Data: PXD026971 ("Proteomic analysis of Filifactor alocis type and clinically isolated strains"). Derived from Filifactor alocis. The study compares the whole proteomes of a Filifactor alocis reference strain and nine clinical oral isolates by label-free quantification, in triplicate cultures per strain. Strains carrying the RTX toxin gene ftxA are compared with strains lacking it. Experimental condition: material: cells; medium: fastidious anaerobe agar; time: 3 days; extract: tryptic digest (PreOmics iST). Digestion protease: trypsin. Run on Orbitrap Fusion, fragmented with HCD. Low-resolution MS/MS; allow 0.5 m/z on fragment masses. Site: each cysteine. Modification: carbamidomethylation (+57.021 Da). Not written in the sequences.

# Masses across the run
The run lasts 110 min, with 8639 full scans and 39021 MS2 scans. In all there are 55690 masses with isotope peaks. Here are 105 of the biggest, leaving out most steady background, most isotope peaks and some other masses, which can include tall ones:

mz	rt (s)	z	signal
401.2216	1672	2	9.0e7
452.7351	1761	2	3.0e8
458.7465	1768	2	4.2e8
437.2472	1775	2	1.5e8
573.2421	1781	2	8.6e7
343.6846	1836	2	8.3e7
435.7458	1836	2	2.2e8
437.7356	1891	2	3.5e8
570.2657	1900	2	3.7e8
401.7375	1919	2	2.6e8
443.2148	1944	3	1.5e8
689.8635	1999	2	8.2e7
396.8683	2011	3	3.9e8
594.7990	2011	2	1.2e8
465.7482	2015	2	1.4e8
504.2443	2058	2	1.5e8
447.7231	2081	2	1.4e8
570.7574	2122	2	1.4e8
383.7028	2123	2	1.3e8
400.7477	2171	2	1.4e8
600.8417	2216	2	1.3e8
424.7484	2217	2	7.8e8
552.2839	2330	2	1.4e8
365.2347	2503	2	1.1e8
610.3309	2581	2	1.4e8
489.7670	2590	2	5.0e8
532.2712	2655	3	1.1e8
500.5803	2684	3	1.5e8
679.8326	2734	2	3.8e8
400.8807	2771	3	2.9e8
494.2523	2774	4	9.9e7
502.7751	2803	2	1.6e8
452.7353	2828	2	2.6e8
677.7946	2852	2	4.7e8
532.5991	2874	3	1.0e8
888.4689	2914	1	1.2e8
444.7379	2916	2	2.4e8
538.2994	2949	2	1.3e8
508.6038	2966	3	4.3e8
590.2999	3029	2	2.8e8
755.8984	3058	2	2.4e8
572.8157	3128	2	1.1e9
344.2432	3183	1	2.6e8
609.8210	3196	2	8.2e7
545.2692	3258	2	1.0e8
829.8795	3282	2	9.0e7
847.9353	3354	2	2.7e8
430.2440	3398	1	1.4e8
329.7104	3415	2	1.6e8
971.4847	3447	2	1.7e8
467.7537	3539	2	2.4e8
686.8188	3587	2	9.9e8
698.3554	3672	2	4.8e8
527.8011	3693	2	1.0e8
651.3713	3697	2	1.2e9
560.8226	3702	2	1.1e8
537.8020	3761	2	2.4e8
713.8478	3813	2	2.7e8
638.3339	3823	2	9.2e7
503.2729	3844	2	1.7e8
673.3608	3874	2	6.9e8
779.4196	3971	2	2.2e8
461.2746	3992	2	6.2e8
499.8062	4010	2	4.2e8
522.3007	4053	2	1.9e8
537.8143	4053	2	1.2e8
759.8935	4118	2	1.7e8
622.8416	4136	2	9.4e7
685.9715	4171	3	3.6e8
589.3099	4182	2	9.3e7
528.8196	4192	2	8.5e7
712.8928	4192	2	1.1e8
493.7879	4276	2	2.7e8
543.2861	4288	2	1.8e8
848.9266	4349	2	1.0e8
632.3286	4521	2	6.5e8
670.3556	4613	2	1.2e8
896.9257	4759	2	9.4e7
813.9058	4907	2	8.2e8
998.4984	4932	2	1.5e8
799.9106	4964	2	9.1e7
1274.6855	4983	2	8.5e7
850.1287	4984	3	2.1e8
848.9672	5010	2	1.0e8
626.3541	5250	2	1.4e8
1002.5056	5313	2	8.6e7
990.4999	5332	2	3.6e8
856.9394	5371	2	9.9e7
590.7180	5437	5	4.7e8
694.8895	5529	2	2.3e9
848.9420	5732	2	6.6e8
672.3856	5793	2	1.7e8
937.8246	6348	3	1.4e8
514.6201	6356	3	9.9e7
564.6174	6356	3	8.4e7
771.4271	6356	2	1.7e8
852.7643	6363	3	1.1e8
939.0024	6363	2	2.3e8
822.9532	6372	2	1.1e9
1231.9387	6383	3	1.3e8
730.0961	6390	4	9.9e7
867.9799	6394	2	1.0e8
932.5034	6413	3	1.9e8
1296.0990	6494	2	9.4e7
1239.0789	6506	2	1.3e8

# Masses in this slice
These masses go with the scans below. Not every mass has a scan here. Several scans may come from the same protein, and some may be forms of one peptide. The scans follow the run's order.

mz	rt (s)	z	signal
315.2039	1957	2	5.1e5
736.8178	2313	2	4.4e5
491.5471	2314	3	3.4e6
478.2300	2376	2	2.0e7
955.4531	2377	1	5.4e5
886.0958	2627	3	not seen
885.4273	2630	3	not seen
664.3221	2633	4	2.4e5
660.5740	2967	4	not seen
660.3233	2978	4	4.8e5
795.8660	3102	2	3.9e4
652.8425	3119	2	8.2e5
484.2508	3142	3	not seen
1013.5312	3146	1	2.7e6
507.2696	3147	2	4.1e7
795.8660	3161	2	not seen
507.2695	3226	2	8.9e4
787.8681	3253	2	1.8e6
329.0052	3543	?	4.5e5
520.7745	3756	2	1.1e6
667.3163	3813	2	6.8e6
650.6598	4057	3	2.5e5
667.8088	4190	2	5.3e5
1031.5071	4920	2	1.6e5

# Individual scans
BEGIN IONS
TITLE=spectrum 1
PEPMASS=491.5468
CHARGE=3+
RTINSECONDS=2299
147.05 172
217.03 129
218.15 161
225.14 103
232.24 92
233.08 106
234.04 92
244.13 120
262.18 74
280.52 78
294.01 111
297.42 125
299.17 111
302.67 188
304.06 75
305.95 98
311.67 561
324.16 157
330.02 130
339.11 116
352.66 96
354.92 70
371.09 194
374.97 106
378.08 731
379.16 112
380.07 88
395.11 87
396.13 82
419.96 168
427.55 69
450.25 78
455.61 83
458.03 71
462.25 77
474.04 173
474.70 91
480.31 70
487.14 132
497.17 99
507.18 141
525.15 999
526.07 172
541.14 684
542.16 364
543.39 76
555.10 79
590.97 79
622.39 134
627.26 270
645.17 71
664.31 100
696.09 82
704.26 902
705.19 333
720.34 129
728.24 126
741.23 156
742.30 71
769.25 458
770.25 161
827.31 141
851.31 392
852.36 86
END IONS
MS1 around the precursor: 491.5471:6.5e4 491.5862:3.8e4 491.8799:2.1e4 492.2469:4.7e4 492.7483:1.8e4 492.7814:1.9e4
Fragment matches: y1 = 147.05, y2 = 218.15, y3 = 378.08, y4 = 541.14, y5 = 704.26, y5++ = 352.66, y6 = 851.31, y7++ = 474.70, b3 = 324.16, b6 = 525.15, b7++ = 311.67, b8 = 769.25, b5-H2O = 450.25, b6-H2O = 507.18, b7-H2O++ = 302.67, y3 M+1 = 379.16, b6 M+1 = 526.07, y5 M+1 = 705.19, b8 M+1 = 770.25, y6 M+1 = 852.36
Best hit: GEHSGGPFYYCAK (near certain, 99%)
From: Amino acid carrier protein (agcS, D6GT03)

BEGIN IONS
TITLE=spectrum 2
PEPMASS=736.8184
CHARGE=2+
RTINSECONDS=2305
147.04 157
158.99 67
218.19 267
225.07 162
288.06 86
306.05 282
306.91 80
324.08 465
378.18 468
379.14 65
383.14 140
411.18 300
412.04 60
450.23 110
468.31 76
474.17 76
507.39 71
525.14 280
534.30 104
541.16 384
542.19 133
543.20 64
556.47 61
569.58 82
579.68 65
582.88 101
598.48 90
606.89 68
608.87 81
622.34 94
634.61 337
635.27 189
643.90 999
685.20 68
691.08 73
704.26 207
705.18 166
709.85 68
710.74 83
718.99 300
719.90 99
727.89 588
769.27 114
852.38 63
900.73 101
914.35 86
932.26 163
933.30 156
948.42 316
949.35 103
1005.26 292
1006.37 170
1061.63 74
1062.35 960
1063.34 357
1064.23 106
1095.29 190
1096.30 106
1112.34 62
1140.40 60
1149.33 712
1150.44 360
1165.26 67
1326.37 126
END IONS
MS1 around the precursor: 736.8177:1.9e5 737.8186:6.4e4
The same neutral mass as scan 1, at another charge and at about the same time. Recurring here: scan 1's b3, b6, b8, y1, y2, y3, y4 and y5.
Fragment matches: y1 = 147.04, y2 = 218.19, y3 = 378.18, y4 = 541.16, y5 = 704.26, y7 = 948.42, y8 = 1005.26, y9 = 1062.35, y10 = 1149.33, y11++ = 643.90, b3 = 324.08, b4 = 411.18, b5 = 468.31, b6 = 525.14, b7 = 622.34, b8 = 769.27, b9 = 932.26, b10 = 1095.29, b12 = 1326.37, b3-H2O = 306.05, b5-H2O = 450.23, b9-H2O = 914.35, a2 = 158.99, a4 = 383.14, precursor-H2O++ = 727.89, y3 M+1 = 379.14, b4 M+1 = 412.04, y4 M+1 = 542.19, y7 M+1 = 949.35, y8 M+1 = 1006.37, y9 M+1 = 1063.34, b10 M+1 = 1096.30, y10 M+1 = 1150.44
Best hit: GEHSGGPFYYCAK (near certain, 99%)
From: Amino acid carrier protein (agcS, D6GT03)

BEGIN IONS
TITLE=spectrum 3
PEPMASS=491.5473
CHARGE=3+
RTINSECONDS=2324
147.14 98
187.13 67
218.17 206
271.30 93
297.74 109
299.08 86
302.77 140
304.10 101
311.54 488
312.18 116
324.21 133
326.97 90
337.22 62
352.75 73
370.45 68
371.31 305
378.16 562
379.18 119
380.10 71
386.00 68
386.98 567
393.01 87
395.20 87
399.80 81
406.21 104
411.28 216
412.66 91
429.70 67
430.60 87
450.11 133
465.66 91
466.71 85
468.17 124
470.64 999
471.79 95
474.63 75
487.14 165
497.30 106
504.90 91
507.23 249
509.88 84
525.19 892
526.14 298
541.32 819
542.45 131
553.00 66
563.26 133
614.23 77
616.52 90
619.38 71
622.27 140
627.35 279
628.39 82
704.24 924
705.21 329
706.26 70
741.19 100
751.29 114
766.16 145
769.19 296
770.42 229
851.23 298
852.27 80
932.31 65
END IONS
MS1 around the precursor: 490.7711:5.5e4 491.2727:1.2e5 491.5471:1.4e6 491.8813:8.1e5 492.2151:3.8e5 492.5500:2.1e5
The same precursor as scan 1 and at about the same time. Recurring here: that scan's y1, y2, y3, y4, y5, y5++, y6 and y7++.
Fragment matches: y1 = 147.14, y2 = 218.17, y3 = 378.16, y4 = 541.32, y4++ = 271.30, y5 = 704.24, y5++ = 352.75, y6 = 851.23, y7++ = 474.63, y11+++ = 429.70, b2 = 187.13, b3 = 324.21, b4 = 411.28, b5 = 468.17, b6 = 525.19, b7 = 622.27, b7++ = 311.54, b8 = 769.19, b9 = 932.31, b5-H2O = 450.11, b6-H2O = 507.23, b7-H2O++ = 302.77, b11-H2O++ = 619.38, y3 M+1 = 379.18, b6 M+1 = 526.14, y4 M+1 = 542.45, y5 M+1 = 705.21, y6 M+1 = 852.27
Best hit: GEHSGGPFYYCAK (near certain, 99%)
From: Amino acid carrier protein (agcS, D6GT03)

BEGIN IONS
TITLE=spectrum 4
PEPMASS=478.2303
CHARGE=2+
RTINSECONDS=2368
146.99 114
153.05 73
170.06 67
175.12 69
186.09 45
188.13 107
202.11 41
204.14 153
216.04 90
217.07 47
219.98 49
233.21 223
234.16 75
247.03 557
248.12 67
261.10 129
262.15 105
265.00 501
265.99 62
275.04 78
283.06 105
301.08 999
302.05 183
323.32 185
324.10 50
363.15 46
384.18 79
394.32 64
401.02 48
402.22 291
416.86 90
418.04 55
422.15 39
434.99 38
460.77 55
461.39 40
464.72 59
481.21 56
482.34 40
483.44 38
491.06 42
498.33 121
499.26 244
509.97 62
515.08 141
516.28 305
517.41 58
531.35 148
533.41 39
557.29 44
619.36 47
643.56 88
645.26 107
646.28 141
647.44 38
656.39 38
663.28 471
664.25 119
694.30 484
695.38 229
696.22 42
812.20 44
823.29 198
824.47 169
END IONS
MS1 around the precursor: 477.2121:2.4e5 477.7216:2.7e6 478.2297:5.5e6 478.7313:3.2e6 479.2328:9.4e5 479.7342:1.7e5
Fragment matches: y1 = 146.99, y2 = 204.14, y3 = 301.08, y4 = 402.22, y5 = 516.28, y6 = 663.28, y2-H2O = 186.09, y3-H2O = 283.06, y4-H2O = 384.18, y5-H2O = 498.33, y5-NH3 = 499.26, y6-H2O = 645.26, y6-NH3 = 646.28, y6-H2O++ = 323.32, b2-H2O = 275.04, b3-H2O = 422.15, a2 = 265.00, y5 M+1 = 517.41, y6-NH3 M+1 = 647.44, y6 M+1 = 664.25
Best hit: EYFNTPGK (near certain, 99%)
From: Amino acid carrier protein (agcS, D6GT03)

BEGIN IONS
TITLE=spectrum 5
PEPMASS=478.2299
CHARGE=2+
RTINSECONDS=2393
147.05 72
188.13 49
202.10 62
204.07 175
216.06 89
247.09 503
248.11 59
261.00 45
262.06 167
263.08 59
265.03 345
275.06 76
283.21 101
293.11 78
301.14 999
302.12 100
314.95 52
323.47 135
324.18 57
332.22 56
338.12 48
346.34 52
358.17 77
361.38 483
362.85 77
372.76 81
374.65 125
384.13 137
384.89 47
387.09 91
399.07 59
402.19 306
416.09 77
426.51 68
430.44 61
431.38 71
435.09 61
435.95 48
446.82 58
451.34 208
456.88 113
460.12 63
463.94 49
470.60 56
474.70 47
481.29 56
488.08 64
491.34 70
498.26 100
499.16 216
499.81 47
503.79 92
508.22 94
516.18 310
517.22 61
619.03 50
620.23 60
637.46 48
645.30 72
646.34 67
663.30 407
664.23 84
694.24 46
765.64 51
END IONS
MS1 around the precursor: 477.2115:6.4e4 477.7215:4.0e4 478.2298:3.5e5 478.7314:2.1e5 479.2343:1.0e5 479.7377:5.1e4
The same precursor as scan 4 and at about the same time. Recurring here: scan 4's y1, y2, y3, y4, y5 and y6.
Fragment matches: y1 = 147.05, y2 = 204.07, y3 = 301.14, y4 = 402.19, y5 = 516.18, y6 = 663.30, b2 = 293.11, y3-H2O = 283.21, y4-H2O = 384.13, y5-H2O = 498.26, y5-NH3 = 499.16, y6-H2O = 645.30, b2-H2O = 275.06, a2 = 265.03, y5 M+1 = 517.22, y6 M+1 = 664.23
Best hit: EYFNTPGK (near certain, 99%)
From: Amino acid carrier protein (agcS, D6GT03)

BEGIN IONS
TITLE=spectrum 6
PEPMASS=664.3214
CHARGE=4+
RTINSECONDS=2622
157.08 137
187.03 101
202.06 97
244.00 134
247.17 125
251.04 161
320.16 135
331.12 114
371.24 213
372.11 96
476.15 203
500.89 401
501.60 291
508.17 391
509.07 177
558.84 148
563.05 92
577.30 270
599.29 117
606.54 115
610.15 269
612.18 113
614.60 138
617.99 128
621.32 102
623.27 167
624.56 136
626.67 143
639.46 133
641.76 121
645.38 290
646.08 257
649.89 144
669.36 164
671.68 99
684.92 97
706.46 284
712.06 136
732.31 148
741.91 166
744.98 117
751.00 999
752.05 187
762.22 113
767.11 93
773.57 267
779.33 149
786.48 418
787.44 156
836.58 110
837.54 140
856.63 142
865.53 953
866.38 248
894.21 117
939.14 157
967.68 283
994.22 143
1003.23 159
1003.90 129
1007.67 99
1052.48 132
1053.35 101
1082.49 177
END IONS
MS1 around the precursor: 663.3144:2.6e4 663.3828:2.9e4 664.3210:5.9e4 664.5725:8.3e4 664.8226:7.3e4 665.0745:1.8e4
Fragment matches: y3 = 371.24, y4 = 508.17, y5 = 623.27, y10 = 1082.49, y14++ = 751.00, y14+++ = 500.89, y15++ = 786.48, y17++ = 865.53, y18++ = 939.14, y19++ = 967.68, y20++ = 1003.23, b2 = 157.08, b3 = 320.16, y4 M+1 = 509.07
Best hit: GVYSNEAGM[Oxidation]GTAPIAHSTATVDHPVR (near certain, 99%)
From: Amino acid carrier protein (agcS, D6GT03)

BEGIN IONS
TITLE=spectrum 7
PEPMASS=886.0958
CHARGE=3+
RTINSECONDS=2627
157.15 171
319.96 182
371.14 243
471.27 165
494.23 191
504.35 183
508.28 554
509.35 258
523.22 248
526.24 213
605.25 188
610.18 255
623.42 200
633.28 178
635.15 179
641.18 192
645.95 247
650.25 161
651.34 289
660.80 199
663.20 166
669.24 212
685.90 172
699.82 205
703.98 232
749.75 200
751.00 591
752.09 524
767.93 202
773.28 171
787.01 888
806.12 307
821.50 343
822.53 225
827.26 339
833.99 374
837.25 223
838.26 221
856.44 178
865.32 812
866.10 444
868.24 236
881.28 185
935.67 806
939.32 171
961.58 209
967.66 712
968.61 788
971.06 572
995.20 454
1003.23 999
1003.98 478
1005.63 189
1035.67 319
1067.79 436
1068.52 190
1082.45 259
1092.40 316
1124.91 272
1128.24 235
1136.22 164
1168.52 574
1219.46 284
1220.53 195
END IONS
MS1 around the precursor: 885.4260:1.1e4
Fragment matches: y3 = 371.14, y4 = 508.28, y5 = 623.42, y9 = 995.20, y10 = 1082.45, y11 = 1219.46, y11++ = 610.18, y12++ = 645.95, y14++ = 751.00, y16++ = 837.25, y17++ = 865.32, y18++ = 939.32, y19++ = 967.66, y20++ = 1003.23, y20+++ = 669.24, y21++ = 1067.79, y22++ = 1124.91, y23++ = 1168.52, b3 = 319.96, b6 = 650.25, b16++ = 787.01, b18++ = 881.28, y5-H2O = 605.25, y17-H2O++ = 856.44, b2 or y1-H2O = 157.15, y11 M+1 = 1220.53
Best hit: GVYSNEAGM[Oxidation]GTAPIAHSTATVDHPVR picked at isotope +2 (near certain, 98%)
From: Amino acid carrier protein (agcS, D6GT03)

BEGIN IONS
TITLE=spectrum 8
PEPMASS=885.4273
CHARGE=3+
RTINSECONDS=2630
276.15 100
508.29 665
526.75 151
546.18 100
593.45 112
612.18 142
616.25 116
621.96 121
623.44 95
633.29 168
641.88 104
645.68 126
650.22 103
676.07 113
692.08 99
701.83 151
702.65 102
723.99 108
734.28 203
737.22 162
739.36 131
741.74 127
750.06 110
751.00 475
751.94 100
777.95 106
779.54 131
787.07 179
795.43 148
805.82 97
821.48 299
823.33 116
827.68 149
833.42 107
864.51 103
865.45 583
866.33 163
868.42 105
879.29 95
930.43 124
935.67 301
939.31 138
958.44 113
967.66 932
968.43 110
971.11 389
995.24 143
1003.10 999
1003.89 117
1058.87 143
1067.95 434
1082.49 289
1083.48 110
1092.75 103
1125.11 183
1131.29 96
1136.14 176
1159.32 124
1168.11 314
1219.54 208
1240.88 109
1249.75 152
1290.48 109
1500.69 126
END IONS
Same neutral mass as scan 6, at another charge and at about the same time. The peaks in common include that scan's y4, y5, y10, y14++, y17++, y18++, y19++ and y20++.
Fragment matches: y4 = 508.29, y5 = 623.44, y7 = 823.33, y9 = 995.24, y10 = 1082.49, y11 = 1219.54, y12 = 1290.48, y14 = 1500.69, y14++ = 751.00, y17++ = 865.45, y18++ = 939.31, y19++ = 967.66, y20++ = 1003.10, y21++ = 1067.95, y23++ = 1168.11, y24++ = 1249.75, b6 = 650.22, b16++ = 787.07, b17-H2O++ or b25-H2O+++ = 821.48
Best hit: GVYSNEAGM[Oxidation]GTAPIAHSTATVDHPVR (near certain, 99%)
From: Amino acid carrier protein (agcS, D6GT03)

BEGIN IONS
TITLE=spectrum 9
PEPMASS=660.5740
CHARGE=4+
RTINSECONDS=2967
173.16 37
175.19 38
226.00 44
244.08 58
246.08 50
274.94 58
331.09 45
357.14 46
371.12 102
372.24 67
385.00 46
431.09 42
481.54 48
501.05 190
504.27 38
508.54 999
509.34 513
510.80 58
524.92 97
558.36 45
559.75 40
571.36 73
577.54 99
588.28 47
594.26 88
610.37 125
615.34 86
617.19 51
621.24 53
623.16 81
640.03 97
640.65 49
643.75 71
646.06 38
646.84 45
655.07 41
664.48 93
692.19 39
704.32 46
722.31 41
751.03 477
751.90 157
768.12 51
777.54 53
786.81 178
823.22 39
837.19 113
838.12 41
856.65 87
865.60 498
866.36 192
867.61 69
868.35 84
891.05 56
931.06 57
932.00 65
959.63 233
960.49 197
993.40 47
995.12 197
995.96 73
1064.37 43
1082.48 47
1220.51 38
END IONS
Fragment matches: y1 = 175.19, y3 = 371.12, y4 = 508.54, y5 = 623.16, y6 = 722.31, y7 = 823.22, y10 = 1082.48, y11++ = 610.37, y14++ = 751.03, y14+++ = 501.05, y15++ = 786.81, y15+++ = 524.92, y16++ = 837.19, y17++ = 865.60, y17+++ = 577.54, y18++ = 931.06, y19++ = 959.63, y19+++ = 640.03, y20++ = 995.12, y10-H2O = 1064.37, y17-H2O++ or y17-NH3++ = 856.65
Best hit: GVYSNEAGMGTAPIAHSTATVDHPVR picked at isotope +1 (near certain, 98%)
From: Amino acid carrier protein (agcS, D6GT03)

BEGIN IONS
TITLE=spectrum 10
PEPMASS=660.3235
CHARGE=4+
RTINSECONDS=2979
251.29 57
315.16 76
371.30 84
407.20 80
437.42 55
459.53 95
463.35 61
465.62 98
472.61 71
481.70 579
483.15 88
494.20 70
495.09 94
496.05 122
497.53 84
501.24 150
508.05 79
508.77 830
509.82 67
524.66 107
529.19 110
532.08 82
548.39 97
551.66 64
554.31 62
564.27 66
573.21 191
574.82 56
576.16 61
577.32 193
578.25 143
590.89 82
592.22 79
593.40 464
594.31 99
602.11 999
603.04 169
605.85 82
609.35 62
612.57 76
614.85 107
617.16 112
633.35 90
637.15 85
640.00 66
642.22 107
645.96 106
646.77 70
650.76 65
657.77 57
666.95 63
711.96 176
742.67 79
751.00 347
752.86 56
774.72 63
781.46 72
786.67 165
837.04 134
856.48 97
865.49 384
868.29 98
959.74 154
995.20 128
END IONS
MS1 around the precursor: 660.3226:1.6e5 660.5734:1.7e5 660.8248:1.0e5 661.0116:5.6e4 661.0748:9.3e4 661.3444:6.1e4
Relative to scan 6, the neutral mass is about 15.99 Da lighter. Recurring here: scan 6's y3, y14++, y14+++, y15++ and y17++. Shifted by that mass, divided by the ion's charge: scan 6's y19++ to 959.74, y20++ to 995.20.
Fragment matches: y3 = 371.30, y12++ = 645.96, y14++ = 751.00, y14+++ = 501.24, y15++ = 786.67, y16++ = 837.04, y17++ = 865.49, y19++ = 959.74, y20++ = 995.20, b4 = 407.20, b6-NH3 = 633.35, b13-H2O++ = 609.35
Best hit: GVYSNEAGMGTAPIAHSTATVDHPVR (very likely, 90%)
From: Amino acid carrier protein (agcS, D6GT03)

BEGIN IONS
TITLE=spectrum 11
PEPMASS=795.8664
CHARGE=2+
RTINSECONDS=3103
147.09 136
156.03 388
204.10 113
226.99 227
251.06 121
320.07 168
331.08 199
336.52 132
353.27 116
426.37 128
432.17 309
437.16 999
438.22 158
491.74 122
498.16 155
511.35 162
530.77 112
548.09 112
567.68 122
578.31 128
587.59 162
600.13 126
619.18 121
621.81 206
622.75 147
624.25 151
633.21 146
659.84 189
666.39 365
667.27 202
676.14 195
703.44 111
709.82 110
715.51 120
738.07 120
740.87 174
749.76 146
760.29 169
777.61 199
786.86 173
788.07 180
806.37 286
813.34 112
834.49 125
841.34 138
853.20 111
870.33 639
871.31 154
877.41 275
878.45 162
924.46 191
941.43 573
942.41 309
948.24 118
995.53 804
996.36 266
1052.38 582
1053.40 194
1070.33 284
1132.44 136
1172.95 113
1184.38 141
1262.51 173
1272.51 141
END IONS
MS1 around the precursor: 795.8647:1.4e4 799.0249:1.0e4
Against scan 8, the neutral mass is about 1063.54 Da lighter. Moved by the same mass: scan 8's y11 to 156.03 (y1 here), y12 to 226.99 (y2 here), y14 to 437.16 (y4 here).
Fragment matches: y1 = 156.03, y2 = 226.99, y4 = 437.16, y7 = 666.39, y8 = 813.34, y9 = 870.33, y10 = 941.43, y11 = 1070.33, y12 = 1184.38, b3 = 320.07, b6-NH3 = 633.21, b8-H2O = 760.29, precursor-H2O++ = 786.86, y4 M+1 = 438.22, y7 M+1 = 667.27, y9 M+1 = 871.31, y10 M+1 = 942.41
Best hit: GVYSNEAGM[Oxidation]GTAPIAH (near certain, 99%)
From: Amino acid carrier protein (agcS, D6GT03)

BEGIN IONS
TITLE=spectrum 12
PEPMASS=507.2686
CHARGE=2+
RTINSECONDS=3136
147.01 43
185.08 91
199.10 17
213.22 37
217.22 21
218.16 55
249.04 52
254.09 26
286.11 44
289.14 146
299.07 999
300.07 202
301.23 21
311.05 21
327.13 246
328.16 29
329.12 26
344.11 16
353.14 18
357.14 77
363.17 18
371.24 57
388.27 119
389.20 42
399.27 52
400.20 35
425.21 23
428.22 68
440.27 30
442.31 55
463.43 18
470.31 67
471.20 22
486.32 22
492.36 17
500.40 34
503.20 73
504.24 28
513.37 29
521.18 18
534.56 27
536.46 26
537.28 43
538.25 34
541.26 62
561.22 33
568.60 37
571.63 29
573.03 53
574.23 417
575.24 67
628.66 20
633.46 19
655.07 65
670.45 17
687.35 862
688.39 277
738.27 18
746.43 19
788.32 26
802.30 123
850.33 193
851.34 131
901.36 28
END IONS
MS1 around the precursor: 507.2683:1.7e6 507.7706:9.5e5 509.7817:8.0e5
Fragment matches: y1 = 147.01, y2 = 218.16, y3 = 289.14, y4 = 388.27, y5 = 503.20, y6 = 574.23, y7 = 687.35, y8 = 850.33, b2 = 327.13, b3 = 440.27, y4-NH3 = 371.24, a2 = 299.07, y4 M+1 = 389.20, y5 M+1 = 504.24, y6 M+1 = 575.24, y7 M+1 = 688.39, y8 M+1 = 851.34
Best hit: YYLADVAAK (near certain, 99%)
From: Amino acid carrier protein (agcS, D6GT03)

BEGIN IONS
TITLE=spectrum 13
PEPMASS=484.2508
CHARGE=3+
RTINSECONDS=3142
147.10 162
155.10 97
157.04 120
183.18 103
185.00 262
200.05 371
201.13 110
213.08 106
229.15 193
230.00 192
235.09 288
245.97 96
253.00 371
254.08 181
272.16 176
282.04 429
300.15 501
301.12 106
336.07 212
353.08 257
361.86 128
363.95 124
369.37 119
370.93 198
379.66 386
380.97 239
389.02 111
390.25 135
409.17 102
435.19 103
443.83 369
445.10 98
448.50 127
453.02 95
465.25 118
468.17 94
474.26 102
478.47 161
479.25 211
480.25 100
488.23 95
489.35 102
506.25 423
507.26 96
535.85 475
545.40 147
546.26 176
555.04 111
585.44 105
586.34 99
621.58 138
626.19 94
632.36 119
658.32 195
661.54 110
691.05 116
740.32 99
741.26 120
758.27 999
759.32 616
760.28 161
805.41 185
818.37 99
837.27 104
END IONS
Fragment matches: none made
Best hit: unidentified

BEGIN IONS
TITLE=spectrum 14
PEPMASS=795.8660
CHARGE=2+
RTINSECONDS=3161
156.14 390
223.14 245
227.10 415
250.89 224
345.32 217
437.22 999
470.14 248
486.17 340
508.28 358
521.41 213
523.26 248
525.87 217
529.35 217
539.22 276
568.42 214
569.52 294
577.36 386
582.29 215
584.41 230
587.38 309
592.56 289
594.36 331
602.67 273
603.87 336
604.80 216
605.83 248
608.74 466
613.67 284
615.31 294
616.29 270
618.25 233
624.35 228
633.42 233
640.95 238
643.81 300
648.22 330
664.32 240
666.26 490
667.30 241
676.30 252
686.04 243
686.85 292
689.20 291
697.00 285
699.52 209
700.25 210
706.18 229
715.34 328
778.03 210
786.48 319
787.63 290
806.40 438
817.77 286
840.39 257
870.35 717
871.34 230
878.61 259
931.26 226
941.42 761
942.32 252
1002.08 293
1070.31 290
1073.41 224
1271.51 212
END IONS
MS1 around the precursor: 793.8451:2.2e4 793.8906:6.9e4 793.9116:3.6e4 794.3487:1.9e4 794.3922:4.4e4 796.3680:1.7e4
Same precursor as scan 11. Shared peaks include that scan's y1, y2, y4, y7, y9 and y10.
Fragment matches: y1 = 156.14, y2 = 227.10, y4 = 437.22, y5 = 508.28, y7 = 666.26, y9 = 870.35, y10 = 941.42, y13 = 1271.51, precursor-H2O++ = 786.48, y7 M+1 = 667.30, y9 M+1 = 871.34, y10 M+1 = 942.32
Best hit: GVYSNEAGM[Oxidation]GTAPIAH (near certain, 99%)
From: Amino acid carrier protein (agcS, D6GT03)

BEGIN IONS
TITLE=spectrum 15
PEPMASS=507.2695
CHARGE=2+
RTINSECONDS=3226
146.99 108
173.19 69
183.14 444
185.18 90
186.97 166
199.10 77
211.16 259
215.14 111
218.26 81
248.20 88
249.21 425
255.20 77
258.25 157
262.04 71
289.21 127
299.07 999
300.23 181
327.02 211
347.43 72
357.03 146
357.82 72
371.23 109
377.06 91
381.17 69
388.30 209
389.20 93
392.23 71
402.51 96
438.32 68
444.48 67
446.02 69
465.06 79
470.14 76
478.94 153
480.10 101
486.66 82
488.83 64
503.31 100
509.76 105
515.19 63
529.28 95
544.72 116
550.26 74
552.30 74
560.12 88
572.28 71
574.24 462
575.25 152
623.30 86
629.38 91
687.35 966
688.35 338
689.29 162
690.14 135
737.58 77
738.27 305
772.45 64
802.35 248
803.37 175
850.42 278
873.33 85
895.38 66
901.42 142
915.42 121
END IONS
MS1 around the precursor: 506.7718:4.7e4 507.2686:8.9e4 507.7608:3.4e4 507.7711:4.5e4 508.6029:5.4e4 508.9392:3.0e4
The same precursor as scan 12. Shared peaks include that scan's y1, y2, y3, y4, y5, y6, y7 and y8.
Fragment matches: y1 = 146.99, y2 = 218.26, y3 = 289.21, y4 = 388.30, y5 = 503.31, y6 = 574.24, y7 = 687.35, y8 = 850.42, b2 = 327.02, y4-NH3 = 371.23, a2 = 299.07, y6 M+1 = 575.25, y7 M+1 = 688.35
Best hit: YYLADVAAK (near certain, 99%)
From: Amino acid carrier protein (agcS, D6GT03)

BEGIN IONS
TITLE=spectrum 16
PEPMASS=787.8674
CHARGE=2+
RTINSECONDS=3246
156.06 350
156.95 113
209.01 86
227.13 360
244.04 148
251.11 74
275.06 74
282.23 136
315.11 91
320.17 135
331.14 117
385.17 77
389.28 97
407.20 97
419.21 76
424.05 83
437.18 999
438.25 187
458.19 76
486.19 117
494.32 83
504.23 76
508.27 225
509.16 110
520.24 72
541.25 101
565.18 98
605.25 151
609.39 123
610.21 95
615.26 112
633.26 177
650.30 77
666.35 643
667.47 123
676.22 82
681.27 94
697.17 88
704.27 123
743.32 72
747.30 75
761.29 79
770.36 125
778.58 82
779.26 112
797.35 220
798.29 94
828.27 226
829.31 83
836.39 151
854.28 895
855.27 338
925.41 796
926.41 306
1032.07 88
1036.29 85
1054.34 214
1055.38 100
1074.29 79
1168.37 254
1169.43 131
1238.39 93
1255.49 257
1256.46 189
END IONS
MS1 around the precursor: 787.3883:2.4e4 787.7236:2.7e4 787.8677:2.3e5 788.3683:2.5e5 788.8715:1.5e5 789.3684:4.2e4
Relative to scan 14, the neutral mass is about 16.00 Da lighter. Shared peaks include that scan's y1, y2, y4, y5 and y7. Shifted by that mass: scan 14's y9 to 854.28, y10 to 925.41, y13 to 1255.49.
Fragment matches: y1 = 156.06, y2 = 227.13, y4 = 437.18, y5 = 508.27, y6 = 609.39, y7 = 666.35, y8 = 797.35, y9 = 854.28, y10 = 925.41, y11 = 1054.34, y12 = 1168.37, y13 = 1255.49, b3 = 320.17, b4 = 407.20, b6 = 650.30, y2-H2O = 209.01, y4-H2O = 419.21, y9-H2O = 836.39, b5-NH3 = 504.23, b6-NH3 = 633.26, b7-NH3 = 704.27, b8-NH3 = 761.29, y4 M+1 = 438.25, y7 M+1 = 667.47, y8 M+1 = 798.29, y9 M+1 = 855.27, y10 M+1 = 926.41, y11 M+1 = 1055.38, y12 M+1 = 1169.43, y13 M+1 = 1256.46
Best hit: GVYSNEAGMGTAPIAH (near certain, 99%)
From: Amino acid carrier protein (agcS, D6GT03)

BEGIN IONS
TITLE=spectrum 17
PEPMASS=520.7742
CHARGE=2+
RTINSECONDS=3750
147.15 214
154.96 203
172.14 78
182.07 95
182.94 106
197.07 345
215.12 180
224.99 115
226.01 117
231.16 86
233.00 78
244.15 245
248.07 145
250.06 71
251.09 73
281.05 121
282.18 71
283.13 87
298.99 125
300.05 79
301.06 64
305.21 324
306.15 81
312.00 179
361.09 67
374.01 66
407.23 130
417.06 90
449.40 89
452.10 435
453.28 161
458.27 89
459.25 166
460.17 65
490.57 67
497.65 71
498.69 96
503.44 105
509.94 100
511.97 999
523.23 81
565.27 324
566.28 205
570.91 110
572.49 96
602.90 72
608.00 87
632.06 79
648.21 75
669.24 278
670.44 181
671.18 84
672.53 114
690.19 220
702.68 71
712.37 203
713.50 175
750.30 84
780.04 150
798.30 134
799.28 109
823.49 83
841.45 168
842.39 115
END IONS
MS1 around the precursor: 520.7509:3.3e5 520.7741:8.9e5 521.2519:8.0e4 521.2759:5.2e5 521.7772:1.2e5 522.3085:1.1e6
Fragment matches: y1 = 147.15, y2 = 248.07, y3 = 305.21, y4 = 452.10, y5 = 565.27, y5++ = 283.13, y6 = 712.37, y7 = 841.45, y2-NH3 = 231.16, b2-H2O = 182.07, b2-NH3 = 182.94, b3-NH3 = 312.00, b4-H2O = 458.27, b4-NH3 = 459.25, a2 = 172.14, precursor-H2O++ = 511.97, y4 M+1 = 453.28, b4-NH3 M+1 = 460.17, y7 M+1 = 842.39
Best hit: QAEFLFGTK (near certain, 99%)
From: Amino acid carrier protein (agcS, D6GT03)

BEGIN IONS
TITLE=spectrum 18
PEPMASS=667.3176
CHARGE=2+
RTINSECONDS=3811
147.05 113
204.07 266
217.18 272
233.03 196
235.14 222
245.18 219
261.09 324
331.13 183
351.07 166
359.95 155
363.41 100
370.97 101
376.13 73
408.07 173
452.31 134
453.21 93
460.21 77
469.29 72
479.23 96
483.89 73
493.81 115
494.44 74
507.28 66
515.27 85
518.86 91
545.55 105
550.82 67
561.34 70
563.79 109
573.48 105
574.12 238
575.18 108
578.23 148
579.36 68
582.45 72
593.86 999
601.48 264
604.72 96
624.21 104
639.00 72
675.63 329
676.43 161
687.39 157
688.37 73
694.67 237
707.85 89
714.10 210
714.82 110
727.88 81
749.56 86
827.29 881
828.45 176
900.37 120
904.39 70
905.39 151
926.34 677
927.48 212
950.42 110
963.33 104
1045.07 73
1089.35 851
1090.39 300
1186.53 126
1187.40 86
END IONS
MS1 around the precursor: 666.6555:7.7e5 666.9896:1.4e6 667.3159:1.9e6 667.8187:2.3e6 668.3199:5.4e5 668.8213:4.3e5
Fragment matches: y1 = 147.05, y2 = 204.07, y3 = 351.07, y4 = 452.31, y7 = 827.29, y8 = 926.34, y9 = 1089.35, y10 = 1186.53, y10++ = 593.86, b2 = 245.18, b3 = 408.07, b4 = 507.28, a2 = 217.18, a4 = 479.23, y7 M+1 = 828.45, y8 M+1 = 927.48, y9 M+1 = 1090.39
Best hit: FPYVCSQTFGK (near certain, 99%)
From: Amino acid carrier protein (agcS, D6GT03)

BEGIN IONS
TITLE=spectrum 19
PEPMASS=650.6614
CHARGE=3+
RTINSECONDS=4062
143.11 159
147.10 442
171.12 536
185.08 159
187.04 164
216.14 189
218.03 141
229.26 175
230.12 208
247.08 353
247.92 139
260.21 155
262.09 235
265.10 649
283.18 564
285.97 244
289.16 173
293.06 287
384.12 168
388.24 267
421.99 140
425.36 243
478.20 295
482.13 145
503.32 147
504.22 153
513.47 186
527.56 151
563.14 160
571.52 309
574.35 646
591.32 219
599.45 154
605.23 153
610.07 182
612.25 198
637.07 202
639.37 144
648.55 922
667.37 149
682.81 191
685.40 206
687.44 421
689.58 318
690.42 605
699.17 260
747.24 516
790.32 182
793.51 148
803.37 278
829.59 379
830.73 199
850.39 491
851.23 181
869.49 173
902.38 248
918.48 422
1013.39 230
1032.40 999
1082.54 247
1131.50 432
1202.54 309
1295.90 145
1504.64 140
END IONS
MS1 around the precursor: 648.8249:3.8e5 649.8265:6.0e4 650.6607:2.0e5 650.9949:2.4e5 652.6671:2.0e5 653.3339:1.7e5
Compared with scan 15, the neutral mass is about 936.44 Da heavier. Recurring here: that scan's y1, y2, y3, y4, y5, y6, y7 and y8.
Fragment matches: y1 = 147.10, y2 = 218.03, y3 = 289.16, y4 = 388.24, y5 = 503.32, y6 = 574.35, y7 = 687.44, y8 = 850.39, y9 = 1013.39, y10++ = 571.52, y12++ = 648.55, y13++ = 699.17, y15++ = 829.59, b2 = 293.06, b16++ = 902.38, y12-H2O++ = 639.37, a2 = 265.10, y11-NH3++ or y11-H2O++ = 591.32, y8 M+1 = 851.23
Best hit: EYFNTPGKYYLADVAAK (near certain, 99%)
From: Amino acid carrier protein (agcS, D6GT03)

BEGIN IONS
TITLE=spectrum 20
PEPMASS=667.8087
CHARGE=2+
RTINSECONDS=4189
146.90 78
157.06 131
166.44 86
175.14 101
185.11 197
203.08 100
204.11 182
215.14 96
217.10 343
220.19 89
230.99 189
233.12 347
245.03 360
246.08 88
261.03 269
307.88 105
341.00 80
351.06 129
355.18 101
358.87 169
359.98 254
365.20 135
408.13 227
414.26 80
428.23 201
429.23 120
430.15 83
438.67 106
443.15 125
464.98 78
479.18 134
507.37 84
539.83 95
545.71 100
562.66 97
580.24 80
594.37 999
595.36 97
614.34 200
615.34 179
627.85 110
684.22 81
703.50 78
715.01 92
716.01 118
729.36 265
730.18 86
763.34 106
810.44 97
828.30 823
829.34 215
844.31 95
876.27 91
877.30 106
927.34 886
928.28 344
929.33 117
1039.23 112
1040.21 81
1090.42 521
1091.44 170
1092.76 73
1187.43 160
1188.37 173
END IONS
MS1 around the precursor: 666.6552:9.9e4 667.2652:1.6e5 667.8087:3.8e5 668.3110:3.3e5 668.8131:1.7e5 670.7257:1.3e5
Compared with scan 18, the neutral mass is about 0.98 Da heavier. Shared peaks include that scan's b2, b3, y1, y2 and y3.
Fragment matches: y1 = 146.90, y2 = 204.11, y3 = 351.06, y7 = 828.30, y8 = 927.34, y9 = 1090.42, y9++ = 545.71, y10 = 1187.43, y10++ = 594.37, b2 = 245.03, b3 = 408.13, b10 = 1188.37, a2 = 217.10, a4 = 479.18, y7 M+1 = 829.34, y8 M+1 = 928.28, y9 M+1 = 1091.44
Best hit: FPYVCSQ[Deamidated]TFGK (likely, 80%)
From: Amino acid carrier protein (agcS, D6GT03), if the peptide is right

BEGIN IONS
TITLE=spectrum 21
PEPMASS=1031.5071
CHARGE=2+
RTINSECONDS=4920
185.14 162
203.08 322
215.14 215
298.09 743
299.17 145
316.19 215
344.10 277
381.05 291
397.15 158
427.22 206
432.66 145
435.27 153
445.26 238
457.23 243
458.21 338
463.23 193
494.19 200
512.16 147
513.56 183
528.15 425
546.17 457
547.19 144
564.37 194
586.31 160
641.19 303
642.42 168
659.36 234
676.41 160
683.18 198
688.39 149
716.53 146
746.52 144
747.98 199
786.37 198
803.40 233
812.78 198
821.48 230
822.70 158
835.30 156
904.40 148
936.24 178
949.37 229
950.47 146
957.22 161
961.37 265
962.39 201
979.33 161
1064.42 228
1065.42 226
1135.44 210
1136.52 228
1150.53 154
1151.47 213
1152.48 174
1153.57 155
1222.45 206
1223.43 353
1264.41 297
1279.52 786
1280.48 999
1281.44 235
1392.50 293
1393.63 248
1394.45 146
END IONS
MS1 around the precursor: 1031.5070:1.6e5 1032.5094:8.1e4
Fragment matches: none made
Best hit: unidentified

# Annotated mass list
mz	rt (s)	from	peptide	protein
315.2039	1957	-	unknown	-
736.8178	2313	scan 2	GEHSGGPFYYCAK	agcS
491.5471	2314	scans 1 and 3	GEHSGGPFYYCAK	agcS
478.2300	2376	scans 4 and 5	EYFNTPGK	agcS
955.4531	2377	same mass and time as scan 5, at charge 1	EYFNTPGK	agcS
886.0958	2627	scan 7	GVYSNEAGM[Oxidation]GTAPIAHSTATVDHPVR picked at isotope +2	agcS
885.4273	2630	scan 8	GVYSNEAGM[Oxidation]GTAPIAHSTATVDHPVR	agcS
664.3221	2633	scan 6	GVYSNEAGM[Oxidation]GTAPIAHSTATVDHPVR	agcS
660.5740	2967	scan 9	GVYSNEAGMGTAPIAHSTATVDHPVR picked at isotope +1	agcS
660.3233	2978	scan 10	GVYSNEAGMGTAPIAHSTATVDHPVR	agcS
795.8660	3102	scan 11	GVYSNEAGM[Oxidation]GTAPIAH	agcS
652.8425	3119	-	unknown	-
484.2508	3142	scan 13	unknown	-
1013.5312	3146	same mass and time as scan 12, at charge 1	YYLADVAAK	agcS
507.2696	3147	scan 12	YYLADVAAK	agcS
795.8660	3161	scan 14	GVYSNEAGM[Oxidation]GTAPIAH	agcS
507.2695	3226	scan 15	YYLADVAAK	agcS
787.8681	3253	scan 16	GVYSNEAGMGTAPIAH	agcS
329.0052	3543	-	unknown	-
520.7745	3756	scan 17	QAEFLFGTK	agcS
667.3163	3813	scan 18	FPYVCSQTFGK	agcS
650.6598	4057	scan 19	EYFNTPGKYYLADVAAK	agcS
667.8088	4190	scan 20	FPYVCSQ[Deamidated]TFGK (uncertain)	agcS, if the peptide is right
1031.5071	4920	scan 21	unknown	-

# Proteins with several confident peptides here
- Scans 1, 2, 3, 4, 5, 6, 7, 8, 9, 10, 11, 12, 14, 15, 16, 17, 18 and 19: 8 peptides of Amino acid carrier protein (agcS, D6GT03). These scans cover residues 43-53, 131-143, 292-317, 397-405 and 461-477 of its 480 residues. Scan 20 may belong here too.